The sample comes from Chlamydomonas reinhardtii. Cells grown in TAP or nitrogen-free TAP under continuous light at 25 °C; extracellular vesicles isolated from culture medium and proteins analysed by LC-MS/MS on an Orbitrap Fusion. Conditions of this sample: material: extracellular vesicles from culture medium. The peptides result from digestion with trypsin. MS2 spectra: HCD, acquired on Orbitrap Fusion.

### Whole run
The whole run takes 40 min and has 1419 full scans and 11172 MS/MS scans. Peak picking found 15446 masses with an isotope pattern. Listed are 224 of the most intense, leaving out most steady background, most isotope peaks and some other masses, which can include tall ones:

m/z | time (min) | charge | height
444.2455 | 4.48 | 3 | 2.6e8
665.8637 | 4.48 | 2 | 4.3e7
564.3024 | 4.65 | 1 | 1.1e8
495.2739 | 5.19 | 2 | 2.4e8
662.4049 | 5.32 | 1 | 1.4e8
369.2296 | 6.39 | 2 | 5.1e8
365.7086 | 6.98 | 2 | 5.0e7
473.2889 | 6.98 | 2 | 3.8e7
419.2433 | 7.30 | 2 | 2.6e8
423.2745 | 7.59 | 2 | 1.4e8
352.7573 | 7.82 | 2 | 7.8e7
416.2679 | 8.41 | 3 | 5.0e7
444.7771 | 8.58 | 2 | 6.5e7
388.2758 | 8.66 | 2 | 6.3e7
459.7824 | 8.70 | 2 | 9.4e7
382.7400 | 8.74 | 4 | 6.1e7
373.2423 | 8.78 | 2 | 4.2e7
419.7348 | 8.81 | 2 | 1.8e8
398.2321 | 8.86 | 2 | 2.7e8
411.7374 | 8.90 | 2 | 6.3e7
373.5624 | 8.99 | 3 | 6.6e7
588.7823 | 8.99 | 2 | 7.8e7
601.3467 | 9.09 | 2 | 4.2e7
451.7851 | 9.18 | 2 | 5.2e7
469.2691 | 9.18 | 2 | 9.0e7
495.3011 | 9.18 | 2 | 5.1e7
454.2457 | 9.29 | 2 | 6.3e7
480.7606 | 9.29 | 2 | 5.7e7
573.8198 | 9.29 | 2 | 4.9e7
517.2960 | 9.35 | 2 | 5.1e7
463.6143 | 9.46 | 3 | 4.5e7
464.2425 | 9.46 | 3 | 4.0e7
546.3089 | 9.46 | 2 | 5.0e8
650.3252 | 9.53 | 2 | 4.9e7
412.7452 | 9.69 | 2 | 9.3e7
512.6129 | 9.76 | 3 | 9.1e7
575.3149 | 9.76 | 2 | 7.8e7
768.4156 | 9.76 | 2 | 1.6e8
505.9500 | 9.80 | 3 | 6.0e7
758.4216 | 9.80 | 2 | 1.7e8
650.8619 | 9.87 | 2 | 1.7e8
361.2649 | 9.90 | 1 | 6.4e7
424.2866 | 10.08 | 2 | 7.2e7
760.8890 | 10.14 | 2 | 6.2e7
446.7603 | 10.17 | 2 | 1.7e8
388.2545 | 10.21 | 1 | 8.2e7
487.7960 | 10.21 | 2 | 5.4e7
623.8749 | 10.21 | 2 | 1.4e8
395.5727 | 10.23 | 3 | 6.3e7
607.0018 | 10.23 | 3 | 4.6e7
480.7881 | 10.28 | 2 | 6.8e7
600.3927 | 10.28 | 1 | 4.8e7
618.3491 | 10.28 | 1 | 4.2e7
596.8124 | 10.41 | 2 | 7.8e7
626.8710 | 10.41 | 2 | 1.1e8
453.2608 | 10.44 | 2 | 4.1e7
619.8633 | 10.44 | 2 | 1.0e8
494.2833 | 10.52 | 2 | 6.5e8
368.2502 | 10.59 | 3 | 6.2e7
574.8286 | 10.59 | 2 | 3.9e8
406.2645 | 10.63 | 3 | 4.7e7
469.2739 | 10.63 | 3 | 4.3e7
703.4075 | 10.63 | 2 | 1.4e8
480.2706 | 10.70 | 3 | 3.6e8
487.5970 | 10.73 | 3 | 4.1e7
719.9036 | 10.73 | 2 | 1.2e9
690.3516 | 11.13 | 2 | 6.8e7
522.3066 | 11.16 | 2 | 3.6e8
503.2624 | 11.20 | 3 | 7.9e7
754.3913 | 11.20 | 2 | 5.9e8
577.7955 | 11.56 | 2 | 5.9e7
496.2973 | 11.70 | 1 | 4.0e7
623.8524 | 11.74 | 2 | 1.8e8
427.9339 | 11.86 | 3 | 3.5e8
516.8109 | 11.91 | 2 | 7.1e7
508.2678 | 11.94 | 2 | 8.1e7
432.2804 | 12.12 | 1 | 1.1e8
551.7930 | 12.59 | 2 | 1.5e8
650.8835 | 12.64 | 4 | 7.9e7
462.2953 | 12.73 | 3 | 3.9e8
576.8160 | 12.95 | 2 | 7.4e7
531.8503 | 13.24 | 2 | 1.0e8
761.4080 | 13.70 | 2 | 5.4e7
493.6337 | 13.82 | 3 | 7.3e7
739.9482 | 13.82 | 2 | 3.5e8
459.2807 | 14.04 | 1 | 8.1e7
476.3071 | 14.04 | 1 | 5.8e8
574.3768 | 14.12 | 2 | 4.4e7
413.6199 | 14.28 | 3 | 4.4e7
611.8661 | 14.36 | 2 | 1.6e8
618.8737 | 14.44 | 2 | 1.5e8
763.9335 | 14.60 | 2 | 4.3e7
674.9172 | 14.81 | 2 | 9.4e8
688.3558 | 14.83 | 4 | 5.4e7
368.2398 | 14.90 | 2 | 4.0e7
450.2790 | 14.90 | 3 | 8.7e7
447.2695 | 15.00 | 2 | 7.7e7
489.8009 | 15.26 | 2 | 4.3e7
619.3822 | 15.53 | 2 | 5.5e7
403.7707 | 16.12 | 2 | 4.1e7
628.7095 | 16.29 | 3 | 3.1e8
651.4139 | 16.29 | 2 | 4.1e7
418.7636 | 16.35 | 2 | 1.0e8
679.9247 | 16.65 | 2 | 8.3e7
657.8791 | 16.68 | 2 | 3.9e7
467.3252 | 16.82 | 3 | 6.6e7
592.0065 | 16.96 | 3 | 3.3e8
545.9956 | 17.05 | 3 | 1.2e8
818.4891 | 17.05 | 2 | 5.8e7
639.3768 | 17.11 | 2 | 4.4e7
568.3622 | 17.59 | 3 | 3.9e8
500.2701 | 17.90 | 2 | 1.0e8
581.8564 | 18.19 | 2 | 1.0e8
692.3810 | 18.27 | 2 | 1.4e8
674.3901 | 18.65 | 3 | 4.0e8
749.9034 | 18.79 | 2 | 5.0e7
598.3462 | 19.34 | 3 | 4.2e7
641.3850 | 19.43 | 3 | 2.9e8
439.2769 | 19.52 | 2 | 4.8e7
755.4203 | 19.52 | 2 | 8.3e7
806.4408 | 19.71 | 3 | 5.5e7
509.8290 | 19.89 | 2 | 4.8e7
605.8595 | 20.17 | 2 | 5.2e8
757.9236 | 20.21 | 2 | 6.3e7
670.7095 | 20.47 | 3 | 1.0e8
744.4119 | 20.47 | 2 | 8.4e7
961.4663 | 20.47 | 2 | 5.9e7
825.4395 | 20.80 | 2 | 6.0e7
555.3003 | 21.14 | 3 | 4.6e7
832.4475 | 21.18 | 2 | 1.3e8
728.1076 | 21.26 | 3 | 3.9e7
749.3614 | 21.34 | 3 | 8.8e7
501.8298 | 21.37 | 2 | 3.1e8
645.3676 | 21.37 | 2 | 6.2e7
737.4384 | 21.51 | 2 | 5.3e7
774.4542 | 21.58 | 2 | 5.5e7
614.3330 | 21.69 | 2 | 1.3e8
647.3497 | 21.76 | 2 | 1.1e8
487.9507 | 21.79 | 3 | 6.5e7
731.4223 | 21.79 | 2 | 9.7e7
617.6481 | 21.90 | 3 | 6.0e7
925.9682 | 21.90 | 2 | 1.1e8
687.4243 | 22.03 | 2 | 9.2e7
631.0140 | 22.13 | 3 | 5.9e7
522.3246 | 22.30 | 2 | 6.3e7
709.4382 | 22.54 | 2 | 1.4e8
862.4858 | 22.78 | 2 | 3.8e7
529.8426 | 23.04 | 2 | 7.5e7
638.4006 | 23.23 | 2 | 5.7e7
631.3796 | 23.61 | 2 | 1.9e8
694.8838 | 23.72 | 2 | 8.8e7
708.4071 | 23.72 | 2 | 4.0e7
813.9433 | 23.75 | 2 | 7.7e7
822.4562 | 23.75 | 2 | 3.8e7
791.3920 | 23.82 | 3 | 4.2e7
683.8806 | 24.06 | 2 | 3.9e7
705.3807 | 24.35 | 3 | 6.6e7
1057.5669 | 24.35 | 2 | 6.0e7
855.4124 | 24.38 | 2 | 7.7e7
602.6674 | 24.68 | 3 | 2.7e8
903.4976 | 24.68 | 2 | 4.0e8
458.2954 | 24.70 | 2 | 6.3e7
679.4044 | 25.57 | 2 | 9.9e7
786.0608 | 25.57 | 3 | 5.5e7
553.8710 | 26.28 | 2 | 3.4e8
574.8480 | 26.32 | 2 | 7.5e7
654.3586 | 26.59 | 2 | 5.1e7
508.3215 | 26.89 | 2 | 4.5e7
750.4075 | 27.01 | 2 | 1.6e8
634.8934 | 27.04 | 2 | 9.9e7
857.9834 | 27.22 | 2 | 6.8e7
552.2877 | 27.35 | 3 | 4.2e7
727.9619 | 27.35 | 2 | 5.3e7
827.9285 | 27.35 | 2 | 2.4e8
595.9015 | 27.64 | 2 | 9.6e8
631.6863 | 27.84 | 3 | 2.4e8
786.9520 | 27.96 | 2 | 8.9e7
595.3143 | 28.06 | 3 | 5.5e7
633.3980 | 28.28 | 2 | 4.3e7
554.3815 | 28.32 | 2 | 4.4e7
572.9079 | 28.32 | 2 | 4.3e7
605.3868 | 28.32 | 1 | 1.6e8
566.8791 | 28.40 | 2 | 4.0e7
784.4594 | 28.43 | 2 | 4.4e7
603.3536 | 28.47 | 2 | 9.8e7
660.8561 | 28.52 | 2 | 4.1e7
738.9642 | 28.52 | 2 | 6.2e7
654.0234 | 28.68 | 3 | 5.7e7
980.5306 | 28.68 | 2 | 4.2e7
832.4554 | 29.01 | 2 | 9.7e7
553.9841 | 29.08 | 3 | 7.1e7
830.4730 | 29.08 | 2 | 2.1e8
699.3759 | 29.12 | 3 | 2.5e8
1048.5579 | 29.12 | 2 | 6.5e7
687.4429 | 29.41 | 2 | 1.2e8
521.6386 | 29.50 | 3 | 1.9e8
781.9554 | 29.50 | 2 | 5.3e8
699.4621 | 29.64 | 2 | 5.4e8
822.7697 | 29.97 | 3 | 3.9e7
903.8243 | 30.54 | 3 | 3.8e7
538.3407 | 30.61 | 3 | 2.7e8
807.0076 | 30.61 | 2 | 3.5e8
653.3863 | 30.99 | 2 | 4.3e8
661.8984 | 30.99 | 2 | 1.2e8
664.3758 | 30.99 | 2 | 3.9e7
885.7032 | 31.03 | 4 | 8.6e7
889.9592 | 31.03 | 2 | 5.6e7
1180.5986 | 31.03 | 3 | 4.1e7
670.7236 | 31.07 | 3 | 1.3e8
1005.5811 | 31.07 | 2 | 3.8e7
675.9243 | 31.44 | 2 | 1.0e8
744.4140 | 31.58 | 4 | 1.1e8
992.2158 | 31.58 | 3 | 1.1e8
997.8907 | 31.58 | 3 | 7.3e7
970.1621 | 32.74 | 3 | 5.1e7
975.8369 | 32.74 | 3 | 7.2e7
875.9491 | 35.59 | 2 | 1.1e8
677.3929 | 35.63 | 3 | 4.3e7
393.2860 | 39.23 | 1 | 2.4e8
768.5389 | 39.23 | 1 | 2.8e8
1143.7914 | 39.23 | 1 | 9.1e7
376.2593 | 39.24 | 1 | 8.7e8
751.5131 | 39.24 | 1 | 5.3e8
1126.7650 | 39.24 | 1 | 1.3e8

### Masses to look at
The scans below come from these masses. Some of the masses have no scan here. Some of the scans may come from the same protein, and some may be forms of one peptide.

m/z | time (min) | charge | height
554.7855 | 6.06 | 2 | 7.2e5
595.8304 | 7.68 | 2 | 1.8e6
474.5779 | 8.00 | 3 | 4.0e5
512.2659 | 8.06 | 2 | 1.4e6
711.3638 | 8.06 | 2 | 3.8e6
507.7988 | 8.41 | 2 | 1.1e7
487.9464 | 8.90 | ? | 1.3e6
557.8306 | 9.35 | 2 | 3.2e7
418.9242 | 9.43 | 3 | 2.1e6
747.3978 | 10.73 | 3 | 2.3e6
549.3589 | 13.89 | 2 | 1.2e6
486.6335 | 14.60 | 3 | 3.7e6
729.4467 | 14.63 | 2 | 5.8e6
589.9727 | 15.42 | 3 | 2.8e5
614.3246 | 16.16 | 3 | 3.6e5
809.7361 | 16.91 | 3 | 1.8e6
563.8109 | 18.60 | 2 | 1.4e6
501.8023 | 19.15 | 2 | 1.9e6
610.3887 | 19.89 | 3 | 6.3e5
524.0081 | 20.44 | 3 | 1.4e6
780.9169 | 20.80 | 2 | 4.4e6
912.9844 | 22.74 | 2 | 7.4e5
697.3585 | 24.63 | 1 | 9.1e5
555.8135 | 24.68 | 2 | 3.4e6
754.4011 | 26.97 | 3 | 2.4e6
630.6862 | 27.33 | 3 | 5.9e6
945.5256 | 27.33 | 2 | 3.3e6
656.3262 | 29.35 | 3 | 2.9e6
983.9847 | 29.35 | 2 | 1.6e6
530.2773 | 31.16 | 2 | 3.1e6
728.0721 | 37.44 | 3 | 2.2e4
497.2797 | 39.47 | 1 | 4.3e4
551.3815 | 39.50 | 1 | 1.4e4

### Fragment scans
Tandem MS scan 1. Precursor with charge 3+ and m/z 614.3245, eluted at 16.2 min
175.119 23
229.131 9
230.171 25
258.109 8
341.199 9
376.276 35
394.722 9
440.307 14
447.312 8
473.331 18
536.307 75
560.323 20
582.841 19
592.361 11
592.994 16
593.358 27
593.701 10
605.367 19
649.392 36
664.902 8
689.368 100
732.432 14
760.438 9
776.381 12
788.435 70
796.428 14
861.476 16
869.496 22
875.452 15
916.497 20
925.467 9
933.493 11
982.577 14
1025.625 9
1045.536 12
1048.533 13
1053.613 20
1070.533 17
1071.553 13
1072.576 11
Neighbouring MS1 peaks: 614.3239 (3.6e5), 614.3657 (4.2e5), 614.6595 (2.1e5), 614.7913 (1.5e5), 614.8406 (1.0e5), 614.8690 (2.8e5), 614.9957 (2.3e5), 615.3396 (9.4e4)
Likeliest peptide: [TMT6plex]-TTGAEVQEM[Oxidation]IC[Carbamidomethyl]K[TMT6plex], near certain, 99%
Annotation:
376.276: y1
536.307: y2
649.392: y3
796.428: y4
925.467: y5
560.323: b4
689.368: b5
788.435: b6
916.497: b7
1045.536: b8
732.432: y4-CH4SO
861.476: y5-CH4SO
760.438: a6
592.994: prec-CH4SO+++
258.109: int(QE)
230.171: tag ion

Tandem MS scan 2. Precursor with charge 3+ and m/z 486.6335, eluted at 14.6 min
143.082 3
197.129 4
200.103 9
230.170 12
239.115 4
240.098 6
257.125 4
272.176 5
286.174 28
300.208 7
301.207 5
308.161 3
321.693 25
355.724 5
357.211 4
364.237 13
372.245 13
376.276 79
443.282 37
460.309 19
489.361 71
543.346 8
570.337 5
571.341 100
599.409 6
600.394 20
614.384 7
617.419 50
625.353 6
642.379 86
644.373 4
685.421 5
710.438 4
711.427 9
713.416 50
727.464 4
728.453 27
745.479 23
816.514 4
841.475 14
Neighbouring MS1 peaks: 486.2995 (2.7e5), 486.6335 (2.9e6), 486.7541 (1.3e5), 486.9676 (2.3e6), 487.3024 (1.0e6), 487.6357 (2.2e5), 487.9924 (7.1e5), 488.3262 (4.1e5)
Likeliest peptide: [TMT6plex]-AAAQAAQQLK[TMT6plex], near certain, 99%
Annotation:
376.276: y1
489.361: y2
617.419: y3
745.479: y4
816.514: y5
301.207: b1
372.245: b2
443.282: b3
571.341: b4
642.379: b5
713.416: b6
841.475: b7
599.409: y3-H2O
600.394: y3-NH3
727.464: y4-H2O
728.453: y4-NH3
625.353: b5-NH3
543.346: a4
614.384: a5
685.421: a6
143.082: int(AA)
200.103: int(AQ)
257.125: int(QQ)
230.170: tag ion

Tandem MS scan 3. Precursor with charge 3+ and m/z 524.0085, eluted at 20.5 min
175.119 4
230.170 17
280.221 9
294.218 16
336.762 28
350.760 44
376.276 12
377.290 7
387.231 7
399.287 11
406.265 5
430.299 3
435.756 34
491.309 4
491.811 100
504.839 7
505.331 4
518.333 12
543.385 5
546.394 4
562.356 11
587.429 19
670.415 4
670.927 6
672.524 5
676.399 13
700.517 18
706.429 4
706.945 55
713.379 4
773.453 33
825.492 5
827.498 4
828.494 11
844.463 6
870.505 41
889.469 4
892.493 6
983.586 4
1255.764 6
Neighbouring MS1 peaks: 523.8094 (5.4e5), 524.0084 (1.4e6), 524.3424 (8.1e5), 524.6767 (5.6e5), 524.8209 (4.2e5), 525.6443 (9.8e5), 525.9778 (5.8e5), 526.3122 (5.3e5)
Likeliest peptide: [TMT6plex]-K[TMT6plex]LPPNWK[TMT6plex], near certain, 99%
Annotation:
376.276: y1
562.356: y2
676.399: y3
773.453: y4
387.231: y4++
870.505: y5
435.756: y5++
983.586: y6
587.429: b1
294.218: b1++
700.517: b2
350.760: b2++
399.287: b3++
504.839: b5++
672.524: a2
518.333: prec-NH3+++
230.170: tag ion

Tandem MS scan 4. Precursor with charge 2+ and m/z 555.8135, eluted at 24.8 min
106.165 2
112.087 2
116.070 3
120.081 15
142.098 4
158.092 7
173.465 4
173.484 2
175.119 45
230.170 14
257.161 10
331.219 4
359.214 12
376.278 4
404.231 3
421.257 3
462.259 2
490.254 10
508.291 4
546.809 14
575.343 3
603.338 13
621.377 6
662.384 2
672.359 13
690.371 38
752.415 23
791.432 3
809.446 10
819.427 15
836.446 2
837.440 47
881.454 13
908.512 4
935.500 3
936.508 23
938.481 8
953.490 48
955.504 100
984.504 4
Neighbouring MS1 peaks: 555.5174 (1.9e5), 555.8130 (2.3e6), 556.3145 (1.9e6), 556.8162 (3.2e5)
Likeliest peptide: [TMT6plex]-EMLSFVR, near certain, 99%
Annotation:
175.119: y1
421.257: y3
508.291: y4
621.377: y5
752.415: y6
359.214: b1
490.254: b2
603.338: b3
690.371: b4
837.440: b5
936.508: b6
158.092: y1-NH3
257.161: y2-NH3
404.231: y3-NH3
672.359: b4-H2O
819.427: b5-H2O
331.219: a1
462.259: a2
575.343: a3
809.446: a5
908.512: a6
546.809: prec-H2O++
112.087: imm R-NH3
120.081: imm F
230.170: tag ion

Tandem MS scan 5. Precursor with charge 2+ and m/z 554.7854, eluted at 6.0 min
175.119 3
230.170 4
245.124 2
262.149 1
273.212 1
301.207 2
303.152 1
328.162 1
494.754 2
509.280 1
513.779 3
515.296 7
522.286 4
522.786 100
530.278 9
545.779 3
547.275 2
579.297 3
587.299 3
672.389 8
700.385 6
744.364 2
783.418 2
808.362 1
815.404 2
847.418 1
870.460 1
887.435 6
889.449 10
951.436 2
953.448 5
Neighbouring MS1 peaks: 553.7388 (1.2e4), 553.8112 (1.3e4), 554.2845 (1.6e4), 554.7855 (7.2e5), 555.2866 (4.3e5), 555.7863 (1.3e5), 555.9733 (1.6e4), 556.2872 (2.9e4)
Likeliest peptide: [TMT6plex]-AGGDGIM[Oxidation]SR, near certain, 99%
Annotation:
175.119: y1
262.149: y2
579.297: y5
808.362: y8
301.207: b1
530.278: b4
587.299: b5
700.385: b6
847.418: b7
245.124: y2-NH3
515.296: y5-CH4SO
744.364: y8-CH4SO
783.418: b7-CH4SO
273.212: a1
672.389: a6
522.786: prec-CH4SO++
545.779: prec-H2O++
230.170: tag ion

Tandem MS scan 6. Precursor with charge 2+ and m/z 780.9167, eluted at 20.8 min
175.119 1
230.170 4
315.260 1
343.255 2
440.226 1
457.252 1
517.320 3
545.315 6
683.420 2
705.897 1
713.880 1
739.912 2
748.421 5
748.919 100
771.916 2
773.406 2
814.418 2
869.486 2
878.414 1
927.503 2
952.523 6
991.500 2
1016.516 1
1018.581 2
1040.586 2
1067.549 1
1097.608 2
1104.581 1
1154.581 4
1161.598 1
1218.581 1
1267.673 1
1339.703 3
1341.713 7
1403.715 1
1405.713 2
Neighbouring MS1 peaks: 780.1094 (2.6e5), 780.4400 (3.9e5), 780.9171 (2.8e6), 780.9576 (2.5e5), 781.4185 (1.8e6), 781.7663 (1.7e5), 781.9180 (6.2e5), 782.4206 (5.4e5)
Likeliest peptide: [TMT6plex]-LSDM[Oxidation]GELLGPAGR, near certain, 99%
Annotation:
175.119: y1
457.252: y5
683.420: y7
869.486: y9
1016.516: y10
1218.581: y12
343.255: b1
545.315: b3
878.414: b6
991.500: b7
1104.581: b8
1161.598: b9
440.226: y5-NH3
952.523: y10-CH4SO
1067.549: y11-CH4SO
1154.581: y12-CH4SO
814.418: b6-CH4SO
927.503: b7-CH4SO
1040.586: b8-CH4SO
1097.608: b9-CH4SO
315.260: a1
517.320: a3
748.919: prec-CH4SO++
771.916: prec-H2O++
230.170: tag ion

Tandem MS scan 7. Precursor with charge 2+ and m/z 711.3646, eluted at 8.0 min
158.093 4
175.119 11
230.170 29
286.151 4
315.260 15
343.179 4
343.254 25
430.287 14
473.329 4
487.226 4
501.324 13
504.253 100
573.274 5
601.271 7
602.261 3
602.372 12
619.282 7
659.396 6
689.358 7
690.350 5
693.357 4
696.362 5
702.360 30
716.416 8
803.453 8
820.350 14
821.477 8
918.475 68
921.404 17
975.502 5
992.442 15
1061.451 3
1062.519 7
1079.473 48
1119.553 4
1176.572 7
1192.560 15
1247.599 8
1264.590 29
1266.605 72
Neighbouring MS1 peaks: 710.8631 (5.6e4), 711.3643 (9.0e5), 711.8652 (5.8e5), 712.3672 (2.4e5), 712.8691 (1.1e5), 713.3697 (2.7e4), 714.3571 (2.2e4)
Likeliest peptide: [TMT6plex]-LSATGGSN[Deamidated]GSGGAR, near certain, 99%
Annotation:
175.119: y1
504.253: y6
619.282: y7
820.350: y10
921.404: y11
992.442: y12
1079.473: y13
343.254: b1
430.287: b2
501.324: b3
602.372: b4
659.396: b5
716.416: b6
803.453: b7
918.475: b8
975.502: b9
1062.519: b10
1119.553: b11
1176.572: b12
1247.599: b13
158.093: y1-NH3
286.151: y3-NH3
487.226: y6-NH3
601.271: y7-H2O
315.260: a1
473.329: a3
702.360: prec-H2O++
230.170: tag ion

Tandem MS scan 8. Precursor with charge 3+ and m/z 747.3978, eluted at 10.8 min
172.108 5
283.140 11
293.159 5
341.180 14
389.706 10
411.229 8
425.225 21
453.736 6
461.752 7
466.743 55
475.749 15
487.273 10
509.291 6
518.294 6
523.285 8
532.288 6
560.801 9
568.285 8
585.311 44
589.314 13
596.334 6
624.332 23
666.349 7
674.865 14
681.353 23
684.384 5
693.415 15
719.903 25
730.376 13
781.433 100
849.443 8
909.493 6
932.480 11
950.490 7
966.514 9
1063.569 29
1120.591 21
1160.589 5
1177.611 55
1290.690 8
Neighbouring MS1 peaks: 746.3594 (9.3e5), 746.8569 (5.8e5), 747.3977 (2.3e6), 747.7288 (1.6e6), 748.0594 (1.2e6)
Likeliest peptide: [TMT6plex]-QEHGPATIGGPGQPVPQGQR, near certain, 99%
Annotation:
585.311: y5
293.159: y5++
684.384: y6
781.433: y7
909.493: y8
966.514: y9
1290.690: y13
487.273: b2
624.332: b3
681.353: b4
341.180: b4++
389.706: b5++
849.443: b6
425.225: b6++
950.490: b7
475.749: b7++
1063.569: b8
532.288: b8++
1120.591: b9
560.801: b9++
1177.611: b10
589.314: b10++
666.349: b12++
730.376: b13++
568.285: y5-NH3
932.480: b7-H2O
466.743: b7-H2O++
523.285: b8-H2O++
1160.589: b10-NH3
596.334: a3
283.140: int(PGQ)

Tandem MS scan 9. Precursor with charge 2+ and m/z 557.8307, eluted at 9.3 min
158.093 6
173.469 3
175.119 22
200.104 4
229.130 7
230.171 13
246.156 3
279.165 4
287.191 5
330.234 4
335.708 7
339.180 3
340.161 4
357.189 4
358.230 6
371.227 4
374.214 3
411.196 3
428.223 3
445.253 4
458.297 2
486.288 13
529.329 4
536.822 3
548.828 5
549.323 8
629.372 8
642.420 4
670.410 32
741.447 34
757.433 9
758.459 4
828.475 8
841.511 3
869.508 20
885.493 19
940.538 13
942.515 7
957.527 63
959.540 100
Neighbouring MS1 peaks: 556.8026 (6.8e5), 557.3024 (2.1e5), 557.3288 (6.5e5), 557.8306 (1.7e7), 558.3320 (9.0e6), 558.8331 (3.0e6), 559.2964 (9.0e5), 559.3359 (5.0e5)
Likeliest peptide: [TMT6plex]-GAQALAQAR, near certain, 99%
Annotation:
175.119: y1
246.156: y2
374.214: y3
445.253: y4
629.372: y6
757.433: y7
828.475: y8
287.191: b1
358.230: b2
486.288: b3
670.410: b5
741.447: b6
869.508: b7
940.538: b8
158.093: y1-NH3
229.130: y2-NH3
357.189: y3-NH3
428.223: y4-NH3
330.234: a2
458.297: a3
841.511: a7
548.828: prec-H2O++
549.323: prec-NH3++
200.104: int(AQ)
230.171: tag ion

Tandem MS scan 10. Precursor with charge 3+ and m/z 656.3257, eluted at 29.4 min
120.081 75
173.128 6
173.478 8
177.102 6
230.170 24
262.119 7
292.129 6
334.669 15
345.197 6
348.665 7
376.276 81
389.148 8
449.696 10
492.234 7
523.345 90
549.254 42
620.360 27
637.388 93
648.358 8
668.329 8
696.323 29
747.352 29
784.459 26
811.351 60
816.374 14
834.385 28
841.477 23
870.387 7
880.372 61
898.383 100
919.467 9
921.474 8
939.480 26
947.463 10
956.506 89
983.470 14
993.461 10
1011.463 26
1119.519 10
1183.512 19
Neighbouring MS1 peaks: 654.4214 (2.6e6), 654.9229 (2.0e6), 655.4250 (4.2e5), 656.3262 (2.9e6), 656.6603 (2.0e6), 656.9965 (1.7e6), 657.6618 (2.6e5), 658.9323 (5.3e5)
Likeliest peptide: [TMT6plex]-DM[Oxidation]GFDSIN[Deamidated]GFNFK[TMT6plex], near certain, 98%
Annotation:
376.276: y1
523.345: y2
637.388: y3
784.459: y4
841.477: y5
956.506: y6
345.197: b1
492.234: b2
549.254: b3
696.323: b4
811.351: b5
898.383: b6
1011.463: b7
1183.512: b9
620.360: y3-NH3
939.480: y6-NH3
747.352: b5-CH4SO
834.385: b6-CH4SO
880.372: b6-H2O
947.463: b7-CH4SO
993.461: b7-H2O
1119.519: b9-CH4SO
668.329: a4
870.387: a6
983.470: a7
262.119: int(FN)
120.081: imm F
230.170: tag ion

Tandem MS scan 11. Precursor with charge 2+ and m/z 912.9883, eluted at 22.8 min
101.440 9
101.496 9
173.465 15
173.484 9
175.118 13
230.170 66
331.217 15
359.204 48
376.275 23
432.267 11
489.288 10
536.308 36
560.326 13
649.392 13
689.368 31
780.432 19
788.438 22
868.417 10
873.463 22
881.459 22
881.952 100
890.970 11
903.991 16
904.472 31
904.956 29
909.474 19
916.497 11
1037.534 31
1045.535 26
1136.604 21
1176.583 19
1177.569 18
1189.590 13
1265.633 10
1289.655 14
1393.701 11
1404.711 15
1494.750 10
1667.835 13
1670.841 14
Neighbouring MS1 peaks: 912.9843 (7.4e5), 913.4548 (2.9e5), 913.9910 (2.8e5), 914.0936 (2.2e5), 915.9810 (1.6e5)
Relative to scan 1, the neutral mass is about 15.99 Da lighter. Shared peaks include scan 1's b4, b5, b6, b7, b8, y1, y2 and y3. Shifted by that mass: scan 1's y4 to 780.432, y5 to 909.474.
Likeliest peptide: [TMT6plex]-TTGAEVQEMIC[Carbamidomethyl]K[TMT6plex], near certain, 99%
Annotation:
376.275: y1
536.308: y2
649.392: y3
780.432: y4
909.474: y5
1037.534: y6
1136.604: y7
1265.633: y8
1393.701: y10
1494.750: y11
331.217: b1
432.267: b2
489.288: b3
560.326: b4
689.368: b5
788.438: b6
916.497: b7
1045.535: b8
1176.583: b9
1289.655: b10
904.472: prec-NH3++
230.170: tag ion

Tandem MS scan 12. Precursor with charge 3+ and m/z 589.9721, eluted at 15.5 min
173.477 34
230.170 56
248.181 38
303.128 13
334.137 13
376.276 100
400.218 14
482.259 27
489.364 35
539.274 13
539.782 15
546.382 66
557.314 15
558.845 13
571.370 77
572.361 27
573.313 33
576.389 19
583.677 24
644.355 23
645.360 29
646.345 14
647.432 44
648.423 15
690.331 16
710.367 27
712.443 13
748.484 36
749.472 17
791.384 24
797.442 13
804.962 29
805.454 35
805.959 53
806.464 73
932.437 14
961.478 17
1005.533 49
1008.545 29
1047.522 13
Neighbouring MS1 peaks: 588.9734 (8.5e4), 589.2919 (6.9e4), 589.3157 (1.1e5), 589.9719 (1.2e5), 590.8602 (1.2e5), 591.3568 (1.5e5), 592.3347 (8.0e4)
Likeliest peptide: [TMT6plex]-LDDHPGLTAAAAAC[Carbamidomethyl]R, very likely, 90%
Annotation:
690.331: y7
791.384: y8
961.478: y10
573.313: b3
710.367: b4
539.782: b8++
646.345: b11++
230.170: tag ion

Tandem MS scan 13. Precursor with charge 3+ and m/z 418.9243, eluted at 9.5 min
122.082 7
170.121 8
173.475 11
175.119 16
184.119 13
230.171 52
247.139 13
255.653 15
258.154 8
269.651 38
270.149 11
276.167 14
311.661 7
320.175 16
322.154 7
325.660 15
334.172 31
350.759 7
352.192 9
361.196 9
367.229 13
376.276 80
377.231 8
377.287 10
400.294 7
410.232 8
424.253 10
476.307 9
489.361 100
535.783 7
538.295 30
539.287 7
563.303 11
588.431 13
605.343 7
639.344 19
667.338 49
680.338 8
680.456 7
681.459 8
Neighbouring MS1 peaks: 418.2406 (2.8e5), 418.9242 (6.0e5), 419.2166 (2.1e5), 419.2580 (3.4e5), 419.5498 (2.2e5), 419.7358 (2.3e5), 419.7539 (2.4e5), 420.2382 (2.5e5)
Likeliest peptide: [TMT6plex]-HGNEVLK[TMT6plex], near certain, 99%
Annotation:
376.276: y1
489.361: y2
588.431: y3
367.229: b1
184.119: b1++
424.253: b2
538.295: b3
269.651: b3++
667.338: b4
334.172: b4++
325.660: b4-NH3++
639.344: a4
230.171: tag ion

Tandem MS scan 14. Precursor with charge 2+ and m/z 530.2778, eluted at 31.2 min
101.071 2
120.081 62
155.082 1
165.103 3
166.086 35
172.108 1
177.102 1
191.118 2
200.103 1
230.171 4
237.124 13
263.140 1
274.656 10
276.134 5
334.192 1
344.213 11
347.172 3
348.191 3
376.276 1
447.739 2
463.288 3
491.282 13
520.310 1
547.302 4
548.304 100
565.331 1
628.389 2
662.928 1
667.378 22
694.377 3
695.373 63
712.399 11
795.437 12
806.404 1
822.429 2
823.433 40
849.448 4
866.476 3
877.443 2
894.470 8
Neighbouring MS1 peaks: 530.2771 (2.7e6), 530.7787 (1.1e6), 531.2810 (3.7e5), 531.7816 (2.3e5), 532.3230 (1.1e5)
Likeliest peptide: [TMT6plex]-NFGFQAF, near certain, 99%
Annotation:
166.086: y1
237.124: y2
344.213: b1
491.282: b2
548.304: b3
695.373: b4
823.433: b5
894.470: b6
347.172: y3-H2O
806.404: b5-NH3
877.443: b6-NH3
463.288: a2
520.310: a3
667.378: a4
795.437: a5
866.476: a6
172.108: int(QA-CO)
200.103: int(QA)
276.134: int(FQ)
101.071: imm Q
120.081: imm F
230.171: tag ion

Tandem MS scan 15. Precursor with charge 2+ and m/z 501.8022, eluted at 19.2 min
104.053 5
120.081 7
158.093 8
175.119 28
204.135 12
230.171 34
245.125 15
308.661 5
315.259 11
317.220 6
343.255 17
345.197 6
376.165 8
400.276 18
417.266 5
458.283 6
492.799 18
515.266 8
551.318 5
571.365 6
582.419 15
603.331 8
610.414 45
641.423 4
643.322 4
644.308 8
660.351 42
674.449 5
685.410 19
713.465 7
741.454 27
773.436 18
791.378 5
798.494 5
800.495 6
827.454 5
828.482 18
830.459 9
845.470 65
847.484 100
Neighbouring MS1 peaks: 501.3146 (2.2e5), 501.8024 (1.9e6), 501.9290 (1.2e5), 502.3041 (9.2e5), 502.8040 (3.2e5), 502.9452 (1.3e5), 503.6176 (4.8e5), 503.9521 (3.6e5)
Likeliest peptide: [TMT6plex]-LGPIMSR, near certain, 99%
Annotation:
175.119: y1
603.331: y5
660.351: y6
343.255: b1
400.276: b2
610.414: b4
741.454: b5
828.482: b6
158.093: y1-NH3
245.125: y2-NH3
376.165: y3-NH3
643.322: y6-NH3
315.259: a1
582.419: a4
800.495: a6
492.799: prec-H2O++
104.053: imm M
230.171: tag ion

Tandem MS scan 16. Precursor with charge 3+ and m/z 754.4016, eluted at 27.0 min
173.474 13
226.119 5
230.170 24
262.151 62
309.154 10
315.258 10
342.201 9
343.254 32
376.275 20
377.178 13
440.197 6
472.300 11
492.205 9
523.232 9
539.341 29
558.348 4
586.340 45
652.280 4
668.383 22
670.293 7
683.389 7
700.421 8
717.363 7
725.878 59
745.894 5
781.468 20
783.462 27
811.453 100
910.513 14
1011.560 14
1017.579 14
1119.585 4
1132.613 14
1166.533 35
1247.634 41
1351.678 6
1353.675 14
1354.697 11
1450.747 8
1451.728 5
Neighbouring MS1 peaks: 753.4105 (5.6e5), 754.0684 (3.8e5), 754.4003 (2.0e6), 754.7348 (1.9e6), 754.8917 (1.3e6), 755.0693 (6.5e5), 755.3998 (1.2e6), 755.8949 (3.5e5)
Likeliest peptide: [TMT6plex]-LENPQPPNMTELEYK[TMT6plex], near certain, 99%
Annotation:
376.275: y1
539.341: y2
668.383: y3
781.468: y4
910.513: y5
1011.560: y6
1450.747: y10
725.878: y10++
343.254: b1
472.300: b2
586.340: b3
683.389: b4
811.453: b5
1351.678: b10
717.363: y10-NH3++
315.258: a1
558.348: a3
783.462: a5
226.119: int(PQ)
309.154: int(PPN)
440.197: int(PPNM)
230.170: tag ion

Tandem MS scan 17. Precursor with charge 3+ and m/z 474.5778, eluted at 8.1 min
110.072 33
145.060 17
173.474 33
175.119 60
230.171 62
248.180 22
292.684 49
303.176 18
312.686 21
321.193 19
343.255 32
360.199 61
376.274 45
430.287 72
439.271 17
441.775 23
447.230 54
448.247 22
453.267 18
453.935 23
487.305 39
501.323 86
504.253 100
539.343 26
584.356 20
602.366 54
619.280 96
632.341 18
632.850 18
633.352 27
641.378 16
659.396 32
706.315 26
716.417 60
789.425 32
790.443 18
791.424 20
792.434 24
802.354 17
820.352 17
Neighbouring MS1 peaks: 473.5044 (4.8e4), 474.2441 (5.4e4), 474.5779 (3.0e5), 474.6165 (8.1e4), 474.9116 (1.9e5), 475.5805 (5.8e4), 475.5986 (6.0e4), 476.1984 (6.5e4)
The same neutral mass as scan 7, in a different charge state and at about the same time. The peaks in common include that scan's b3, b4, b5, b6, y1, y6, y7 and y10.
Likeliest peptide: [TMT6plex]-LSATGGSN[Deamidated]GSGGAR, near certain, 99%
Annotation:
175.119: y1
303.176: y3
360.199: y4
447.230: y5
504.253: y6
619.280: y7
706.315: y8
820.352: y10
343.255: b1
430.287: b2
501.323: b3
602.366: b4
659.396: b5
716.417: b6
802.354: y10-H2O
584.356: b4-H2O
641.378: b5-H2O
145.060: int(GS)
230.171: tag ion

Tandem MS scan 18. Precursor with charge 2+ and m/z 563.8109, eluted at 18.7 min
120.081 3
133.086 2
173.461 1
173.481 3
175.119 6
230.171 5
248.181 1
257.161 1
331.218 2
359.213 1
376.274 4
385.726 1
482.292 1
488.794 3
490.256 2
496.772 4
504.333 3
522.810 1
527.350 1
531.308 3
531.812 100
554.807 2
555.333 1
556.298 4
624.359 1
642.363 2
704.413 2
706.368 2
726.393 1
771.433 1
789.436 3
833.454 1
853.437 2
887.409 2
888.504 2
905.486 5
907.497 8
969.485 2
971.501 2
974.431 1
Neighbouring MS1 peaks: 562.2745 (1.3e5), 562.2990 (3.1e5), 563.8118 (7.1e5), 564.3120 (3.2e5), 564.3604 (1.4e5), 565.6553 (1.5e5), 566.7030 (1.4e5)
Compared with scan 4, this peptide measures about 15.99 Da heavier. The peaks in common include that scan's b1 and y1. Moved by the same mass: scan 4's b4 to 706.368, b5 to 853.437.
Likeliest peptide: [TMT6plex]-EM[Oxidation]LSFVR, very likely, 90%
Annotation:
175.119: y1
359.213: b1
706.368: b4
853.437: b5
257.161: y2-NH3
704.413: y6-CH4SO
555.333: b3-CH4SO
642.363: b4-CH4SO
789.436: b5-CH4SO
888.504: b6-CH4SO
331.218: a1
531.812: prec-CH4SO++
554.807: prec-H2O++
120.081: imm F
230.171: tag ion

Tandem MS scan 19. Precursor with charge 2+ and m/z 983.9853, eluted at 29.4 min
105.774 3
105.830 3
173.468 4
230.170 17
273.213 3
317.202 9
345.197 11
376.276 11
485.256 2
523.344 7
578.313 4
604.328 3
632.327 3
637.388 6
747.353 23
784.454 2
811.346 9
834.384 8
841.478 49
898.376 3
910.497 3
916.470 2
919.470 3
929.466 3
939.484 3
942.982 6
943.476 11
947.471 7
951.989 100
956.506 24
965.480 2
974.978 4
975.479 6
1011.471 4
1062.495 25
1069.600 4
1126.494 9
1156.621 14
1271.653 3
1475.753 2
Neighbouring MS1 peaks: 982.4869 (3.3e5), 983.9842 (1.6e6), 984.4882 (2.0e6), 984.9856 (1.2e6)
The same neutral mass as scan 10, at another charge and at about the same time. The peaks in common include scan 10's b6, b7, y1, y2, y3, y4, y5 and y6.
Likeliest peptide: [TMT6plex]-DM[Oxidation]GFDSIN[Deamidated]GFNFK[TMT6plex], near certain, 99%
Annotation:
376.276: y1
523.344: y2
637.388: y3
784.454: y4
841.478: y5
956.506: y6
1156.621: y8
1271.653: y9
345.197: b1
811.346: b5
898.376: b6
1011.471: b7
1126.494: b8
939.484: y6-NH3
485.256: b3-CH4SO
632.327: b4-CH4SO
747.353: b5-CH4SO
834.384: b6-CH4SO
947.471: b7-CH4SO
1062.495: b8-CH4SO
317.202: a1
951.989: prec-CH4SO++
974.978: prec-H2O++
975.479: prec-NH3++
230.170: tag ion

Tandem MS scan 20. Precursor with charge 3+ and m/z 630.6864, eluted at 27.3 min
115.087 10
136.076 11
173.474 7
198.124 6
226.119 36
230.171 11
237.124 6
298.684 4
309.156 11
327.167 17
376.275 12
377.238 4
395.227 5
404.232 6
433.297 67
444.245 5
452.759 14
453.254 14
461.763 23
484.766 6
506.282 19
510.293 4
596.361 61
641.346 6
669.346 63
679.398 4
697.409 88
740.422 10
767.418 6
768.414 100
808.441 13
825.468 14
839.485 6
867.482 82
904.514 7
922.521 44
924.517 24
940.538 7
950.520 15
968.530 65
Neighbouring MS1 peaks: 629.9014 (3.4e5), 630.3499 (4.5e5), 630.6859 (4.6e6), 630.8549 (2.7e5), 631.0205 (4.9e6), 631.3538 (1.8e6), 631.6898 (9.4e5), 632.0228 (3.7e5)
Likeliest peptide: [TMT6plex]-FEYVVTPQTYGK[TMT6plex], near certain, 99%
Annotation:
376.275: y1
433.297: y2
596.361: y3
298.684: y3++
697.409: y4
825.468: y5
922.521: y6
461.763: y6++
377.238: b1
506.282: b2
669.346: b3
768.414: b4
867.482: b5
968.530: b6
679.398: y4-H2O
808.441: y5-NH3
404.232: y5-H2O++
904.514: y6-H2O
452.759: y6-H2O++
453.254: y6-NH3++
950.520: b6-H2O
641.346: a3
740.422: a4
839.485: a5
940.538: a6
198.124: int(PQ-CO)
226.119: int(PQ)
309.156: int(TPQ-H2O)
327.167: int(TPQ)
136.076: imm Y
230.171: tag ion

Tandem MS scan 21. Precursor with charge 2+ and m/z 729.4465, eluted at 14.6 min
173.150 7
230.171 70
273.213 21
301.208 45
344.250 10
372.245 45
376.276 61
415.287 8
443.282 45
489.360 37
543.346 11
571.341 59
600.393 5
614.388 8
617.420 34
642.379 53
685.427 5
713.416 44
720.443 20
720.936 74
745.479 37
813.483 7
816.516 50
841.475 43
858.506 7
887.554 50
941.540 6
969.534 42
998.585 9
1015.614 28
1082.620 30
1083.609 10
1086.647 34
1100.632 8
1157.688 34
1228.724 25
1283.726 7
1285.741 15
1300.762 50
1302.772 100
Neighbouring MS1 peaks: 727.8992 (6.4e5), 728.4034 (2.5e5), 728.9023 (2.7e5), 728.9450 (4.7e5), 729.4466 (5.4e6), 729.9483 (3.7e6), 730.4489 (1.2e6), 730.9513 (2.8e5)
Same neutral mass as scan 2, in a different charge state and at about the same time. Shared peaks include that scan's b5, b6, b7, y1, y2, y3, y4 and y5.
Likeliest peptide: [TMT6plex]-AAAQAAQQLK[TMT6plex], near certain, 99%
Annotation:
376.276: y1
489.360: y2
617.420: y3
745.479: y4
816.516: y5
887.554: y6
1015.614: y7
1086.647: y8
1157.688: y9
301.208: b1
372.245: b2
443.282: b3
571.341: b4
642.379: b5
713.416: b6
841.475: b7
969.534: b8
1082.620: b9
600.393: y3-NH3
998.585: y7-NH3
273.213: a1
344.250: a2
415.287: a3
543.346: a4
614.388: a5
813.483: a7
941.540: a8
720.443: prec-H2O++
720.936: prec-NH3++
230.171: tag ion

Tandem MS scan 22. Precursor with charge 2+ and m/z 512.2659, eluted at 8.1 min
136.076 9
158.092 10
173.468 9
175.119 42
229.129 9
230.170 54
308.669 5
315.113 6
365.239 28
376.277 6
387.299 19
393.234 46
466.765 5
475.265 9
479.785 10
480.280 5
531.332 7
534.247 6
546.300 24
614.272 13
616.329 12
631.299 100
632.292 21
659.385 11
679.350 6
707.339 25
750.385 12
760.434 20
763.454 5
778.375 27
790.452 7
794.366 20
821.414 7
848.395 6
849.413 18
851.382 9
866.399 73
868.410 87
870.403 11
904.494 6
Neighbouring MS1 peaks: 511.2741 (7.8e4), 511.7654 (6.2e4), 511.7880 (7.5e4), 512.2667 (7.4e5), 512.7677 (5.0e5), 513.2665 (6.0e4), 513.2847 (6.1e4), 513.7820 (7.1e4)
Likeliest peptide: [TMT6plex]-YPGC[Carbamidomethyl]AAR, very likely, 85%
Annotation:
175.119: y1
534.247: y5
631.299: y6
393.234: b1
707.339: b4
778.375: b5
849.413: b6
158.092: y1-NH3
229.129: y2-NH3
614.272: y6-NH3
365.239: a1
750.385: a5
821.414: a6
315.113: int(PGC[Carbamidomethyl])
136.076: imm Y
230.170: tag ion

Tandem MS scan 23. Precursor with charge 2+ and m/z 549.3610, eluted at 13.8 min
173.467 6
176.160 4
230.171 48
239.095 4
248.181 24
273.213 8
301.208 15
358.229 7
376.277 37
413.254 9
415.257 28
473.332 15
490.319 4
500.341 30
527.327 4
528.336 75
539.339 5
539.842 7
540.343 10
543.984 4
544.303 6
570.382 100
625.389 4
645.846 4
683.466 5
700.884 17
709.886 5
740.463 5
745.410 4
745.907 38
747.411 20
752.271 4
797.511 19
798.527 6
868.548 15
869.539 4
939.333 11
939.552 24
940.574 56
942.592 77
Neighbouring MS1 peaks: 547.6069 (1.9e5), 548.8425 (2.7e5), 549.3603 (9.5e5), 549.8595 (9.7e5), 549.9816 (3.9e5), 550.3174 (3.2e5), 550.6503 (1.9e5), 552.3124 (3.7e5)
Likeliest peptide: [TMT6plex]-AGGLPPK[TMT6plex], very likely, 90%
Annotation:
376.277: y1
473.332: y2
570.382: y3
683.466: y4
797.511: y6
301.208: b1
358.229: b2
528.336: b4
625.389: b5
273.213: a1
500.341: a4
230.171: tag ion

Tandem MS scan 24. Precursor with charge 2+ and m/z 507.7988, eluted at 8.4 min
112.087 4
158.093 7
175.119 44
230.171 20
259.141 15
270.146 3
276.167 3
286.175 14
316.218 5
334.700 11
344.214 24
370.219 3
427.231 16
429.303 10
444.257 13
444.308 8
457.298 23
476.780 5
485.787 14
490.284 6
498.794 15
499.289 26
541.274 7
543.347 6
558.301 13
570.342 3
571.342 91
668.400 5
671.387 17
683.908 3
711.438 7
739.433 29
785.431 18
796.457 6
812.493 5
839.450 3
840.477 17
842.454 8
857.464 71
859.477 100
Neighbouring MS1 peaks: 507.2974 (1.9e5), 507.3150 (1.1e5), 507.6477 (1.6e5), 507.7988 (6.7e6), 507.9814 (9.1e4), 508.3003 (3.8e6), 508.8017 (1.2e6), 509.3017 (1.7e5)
Likeliest peptide: [TMT6plex]-NINPATR, near certain, 99%
Annotation:
175.119: y1
276.167: y2
444.257: y4
558.301: y5
671.387: y6
344.214: b1
457.298: b2
571.342: b3
668.400: b4
739.433: b5
840.477: b6
158.093: y1-NH3
259.141: y2-NH3
427.231: y4-NH3
541.274: y5-NH3
316.218: a1
429.303: a2
543.347: a3
711.438: a5
498.794: prec-H2O++
499.289: prec-NH3++
270.146: int(PAT)
112.087: imm R-NH3
230.171: tag ion

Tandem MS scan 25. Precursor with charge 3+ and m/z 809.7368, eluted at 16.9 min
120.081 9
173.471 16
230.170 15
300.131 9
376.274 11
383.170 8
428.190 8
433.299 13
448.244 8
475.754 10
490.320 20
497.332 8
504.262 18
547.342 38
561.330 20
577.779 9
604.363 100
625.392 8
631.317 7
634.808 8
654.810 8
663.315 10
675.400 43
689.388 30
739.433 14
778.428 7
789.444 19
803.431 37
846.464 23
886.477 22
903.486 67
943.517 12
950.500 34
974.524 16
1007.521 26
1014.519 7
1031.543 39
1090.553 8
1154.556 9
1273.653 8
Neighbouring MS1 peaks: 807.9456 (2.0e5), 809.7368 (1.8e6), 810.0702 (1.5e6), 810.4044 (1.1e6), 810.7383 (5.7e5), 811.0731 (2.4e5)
Likeliest peptide: [TMT6plex]-M[Oxidation]ALQNFGM[Oxidation]GGGAGAGGNAGGGGK[TMT6plex], near certain, 99%
Annotation:
376.274: y1
433.299: y2
490.320: y3
547.342: y4
604.363: y5
675.400: y6
789.444: y7
846.464: y8
903.486: y9
974.524: y10
1031.543: y11
1273.653: y15
448.244: b2
561.330: b3
689.388: b4
803.431: b5
950.500: b6
1007.521: b7
1154.556: b8
1014.519: y11-NH3
497.332: b3-CH4SO
625.392: b4-CH4SO
739.433: b5-CH4SO
943.517: b7-CH4SO
1090.553: b8-CH4SO
300.131: int(AGGN)
120.081: imm F
230.170: tag ion

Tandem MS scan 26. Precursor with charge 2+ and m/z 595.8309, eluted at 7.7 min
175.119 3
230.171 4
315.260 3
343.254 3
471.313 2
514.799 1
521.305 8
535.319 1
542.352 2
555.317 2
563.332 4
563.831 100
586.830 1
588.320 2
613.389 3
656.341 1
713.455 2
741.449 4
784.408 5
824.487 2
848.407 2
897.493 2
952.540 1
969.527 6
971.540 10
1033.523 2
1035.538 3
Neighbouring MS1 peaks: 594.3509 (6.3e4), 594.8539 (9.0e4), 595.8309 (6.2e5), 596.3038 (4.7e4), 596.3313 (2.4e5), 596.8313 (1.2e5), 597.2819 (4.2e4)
Likeliest peptide: [TMT6plex]-IQAAQM[Oxidation]QR, very likely, 90%
Annotation:
175.119: y1
848.407: y7
343.254: b1
471.313: b2
542.352: b3
613.389: b4
741.449: b5
784.408: y7-CH4SO
824.487: b6-CH4SO
952.540: b7-CH4SO
315.260: a1
713.455: a5
563.831: prec-CH4SO++
586.830: prec-H2O++
230.171: tag ion

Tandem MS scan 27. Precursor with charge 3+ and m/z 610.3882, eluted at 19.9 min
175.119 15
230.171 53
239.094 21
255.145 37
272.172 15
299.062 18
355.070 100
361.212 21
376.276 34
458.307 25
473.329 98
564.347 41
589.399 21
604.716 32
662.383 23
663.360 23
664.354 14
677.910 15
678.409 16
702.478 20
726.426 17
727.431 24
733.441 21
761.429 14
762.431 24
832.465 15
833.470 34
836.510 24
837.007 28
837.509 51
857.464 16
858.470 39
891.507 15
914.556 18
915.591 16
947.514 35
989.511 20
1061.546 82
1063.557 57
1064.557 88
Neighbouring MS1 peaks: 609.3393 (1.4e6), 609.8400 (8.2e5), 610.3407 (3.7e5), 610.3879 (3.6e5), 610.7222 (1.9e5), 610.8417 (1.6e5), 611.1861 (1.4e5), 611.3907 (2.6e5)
Likeliest peptide: [TMT6plex]-K[TMT6plex]TLNPDINVK[TMT6plex], likely, 80%
Annotation:
376.276: y1
702.478: y4
914.556: y6
458.307: b4++
564.347: b6++
677.910: b8++
604.716: prec-NH3+++
230.171: tag ion
678.409: b8++ isotope

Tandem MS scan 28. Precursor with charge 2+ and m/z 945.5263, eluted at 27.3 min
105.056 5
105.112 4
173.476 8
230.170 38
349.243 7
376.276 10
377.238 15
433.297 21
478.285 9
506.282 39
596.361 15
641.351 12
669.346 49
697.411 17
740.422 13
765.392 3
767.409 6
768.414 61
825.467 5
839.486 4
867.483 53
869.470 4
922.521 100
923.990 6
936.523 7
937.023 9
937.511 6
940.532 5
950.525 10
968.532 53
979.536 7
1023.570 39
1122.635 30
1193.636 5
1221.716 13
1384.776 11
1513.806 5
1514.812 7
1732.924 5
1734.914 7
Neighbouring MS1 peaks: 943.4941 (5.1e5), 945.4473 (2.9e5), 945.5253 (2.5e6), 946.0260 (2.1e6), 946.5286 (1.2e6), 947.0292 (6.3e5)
Same neutral mass as scan 20, in a different charge state and at about the same time. The peaks in common include that scan's b5, b6, y1, y2, y3, y4, y5 and y6.
Likeliest peptide: [TMT6plex]-FEYVVTPQTYGK[TMT6plex], near certain, 99%
Annotation:
376.276: y1
433.297: y2
596.361: y3
697.411: y4
825.467: y5
922.521: y6
1023.570: y7
1122.635: y8
1221.716: y9
1384.776: y10
1513.806: y11
377.238: b1
506.282: b2
669.346: b3
768.414: b4
867.483: b5
968.532: b6
1193.636: b8
950.525: b6-H2O
349.243: a1
478.285: a2
641.351: a3
740.422: a4
839.486: a5
940.532: a6
936.523: prec-H2O++
230.170: tag ion
937.023: prec-H2O++ isotope
1514.812: y11 isotope

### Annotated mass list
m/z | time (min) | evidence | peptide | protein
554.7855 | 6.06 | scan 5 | [TMT6plex]-AGGDGIM[Oxidation]SR | 1,3-beta-glucan synthase (A0A2K3CZX6)
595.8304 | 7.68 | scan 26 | [TMT6plex]-IQAAQM[Oxidation]QR | 1,3-beta-glucan synthase (A0A2K3CZX6)
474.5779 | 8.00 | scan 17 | [TMT6plex]-LSATGGSN[Deamidated]GSGGAR | 1,3-beta-glucan synthase (A0A2K3CZX6)
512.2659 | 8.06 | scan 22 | [TMT6plex]-YPGC[Carbamidomethyl]AAR | FAD-binding PCMH-type domain-containing protein (A0A2K3DXI0)
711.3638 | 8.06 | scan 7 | [TMT6plex]-LSATGGSN[Deamidated]GSGGAR | 1,3-beta-glucan synthase (A0A2K3CZX6)
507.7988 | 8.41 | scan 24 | [TMT6plex]-NINPATR | 1,3-beta-glucan synthase (A0A2K3CZX6)
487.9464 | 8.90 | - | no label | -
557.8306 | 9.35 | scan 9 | [TMT6plex]-GAQALAQAR | 1,3-beta-glucan synthase (A0A2K3CZX6)
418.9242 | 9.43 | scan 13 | [TMT6plex]-HGNEVLK[TMT6plex] | 1,3-beta-glucan synthase (A0A2K3CZX6)
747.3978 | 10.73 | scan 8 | [TMT6plex]-QEHGPATIGGPGQPVPQGQR | 1,3-beta-glucan synthase (A0A2K3CZX6)
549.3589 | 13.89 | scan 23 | [TMT6plex]-AGGLPPK[TMT6plex] | FAD-binding PCMH-type domain-containing protein (A0A2K3DXI0)
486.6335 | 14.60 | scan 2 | [TMT6plex]-AAAQAAQQLK[TMT6plex] | 1,3-beta-glucan synthase (A0A2K3CZX6)
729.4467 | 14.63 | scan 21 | [TMT6plex]-AAAQAAQQLK[TMT6plex] | 1,3-beta-glucan synthase (A0A2K3CZX6)
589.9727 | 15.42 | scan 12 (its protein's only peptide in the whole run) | [TMT6plex]-LDDHPGLTAAAAAC[Carbamidomethyl]R | Photolyase/cryptochrome alpha/beta domain-containing protein (A0A2K3D0R8) (rests on one peptide)
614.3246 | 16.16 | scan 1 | [TMT6plex]-TTGAEVQEM[Oxidation]IC[Carbamidomethyl]K[TMT6plex] | Small ribosomal subunit protein uS15 N-terminal domain-containing protein (A8IGY1)
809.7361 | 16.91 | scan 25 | [TMT6plex]-M[Oxidation]ALQNFGM[Oxidation]GGGAGAGGNAGGGGK[TMT6plex] | 1,3-beta-glucan synthase (A0A2K3CZX6)
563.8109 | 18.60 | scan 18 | [TMT6plex]-EM[Oxidation]LSFVR | 1,3-beta-glucan synthase (A0A2K3CZX6)
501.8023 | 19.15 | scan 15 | [TMT6plex]-LGPIMSR | 1,3-beta-glucan synthase (A0A2K3CZX6)
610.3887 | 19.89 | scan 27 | [TMT6plex]-K[TMT6plex]TLNPDINVK[TMT6plex] (uncertain) | 1,3-beta-glucan synthase (A0A2K3CZX6), if the peptide is right
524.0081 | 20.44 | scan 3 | [TMT6plex]-K[TMT6plex]LPPNWK[TMT6plex] | Small ribosomal subunit protein uS15 N-terminal domain-containing protein (A8IGY1)
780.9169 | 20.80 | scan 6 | [TMT6plex]-LSDM[Oxidation]GELLGPAGR | 1,3-beta-glucan synthase (A0A2K3CZX6)
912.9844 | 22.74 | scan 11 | [TMT6plex]-TTGAEVQEMIC[Carbamidomethyl]K[TMT6plex] | Small ribosomal subunit protein uS15 N-terminal domain-containing protein (A8IGY1)
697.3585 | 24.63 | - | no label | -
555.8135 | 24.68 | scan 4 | [TMT6plex]-EMLSFVR | 1,3-beta-glucan synthase (A0A2K3CZX6)
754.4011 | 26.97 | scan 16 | [TMT6plex]-LENPQPPNMTELEYK[TMT6plex] | 1,3-beta-glucan synthase (A0A2K3CZX6)
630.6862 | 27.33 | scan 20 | [TMT6plex]-FEYVVTPQTYGK[TMT6plex] | 1,3-beta-glucan synthase (A0A2K3CZX6)
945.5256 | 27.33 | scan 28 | [TMT6plex]-FEYVVTPQTYGK[TMT6plex] | 1,3-beta-glucan synthase (A0A2K3CZX6)
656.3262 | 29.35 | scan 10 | [TMT6plex]-DM[Oxidation]GFDSIN[Deamidated]GFNFK[TMT6plex] | 1,3-beta-glucan synthase (A0A2K3CZX6)
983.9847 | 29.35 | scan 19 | [TMT6plex]-DM[Oxidation]GFDSIN[Deamidated]GFNFK[TMT6plex] | 1,3-beta-glucan synthase (A0A2K3CZX6)
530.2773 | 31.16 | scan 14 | [TMT6plex]-NFGFQAF | 1,3-beta-glucan synthase (A0A2K3CZX6)
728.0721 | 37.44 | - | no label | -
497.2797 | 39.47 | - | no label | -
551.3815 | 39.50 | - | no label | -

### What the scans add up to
- Scans 1, 3 and 11: 2 peptides of Small ribosomal subunit protein uS15 N-terminal domain-containing protein (CHLRE_07g331900v5, A8IGY1). These scans cover residues 28-39 and 134-140 of its 151 residues.
- Scans 2, 4, 5, 6, 7, 8, 9, 10, 13, 14, 15, 16, 17, 18, 19, 20, 21, 24, 25, 26 and 28: 16 peptides of 1,3-beta-glucan synthase (CHLRE_13g574900v5, A0A2K3CZX6). These scans cover residues 107-113, 170-189, 276-289, 472-478, 696-704, 1061-1083, 1156-1165, 1180-1187, 1502-1514, 1658-1671, 2120-2128, 2367-2373, 2739-2753, 2764-2775 and 3057-3069 of its 3592 residues. Scan 27 may belong here too.
- Scans 22 and 23: 2 peptides of FAD-binding PCMH-type domain-containing protein (CHLRE_03g177600v5, A0A2K3DXI0). These scans cover residues 464-470 and 548-554 of its 594 residues.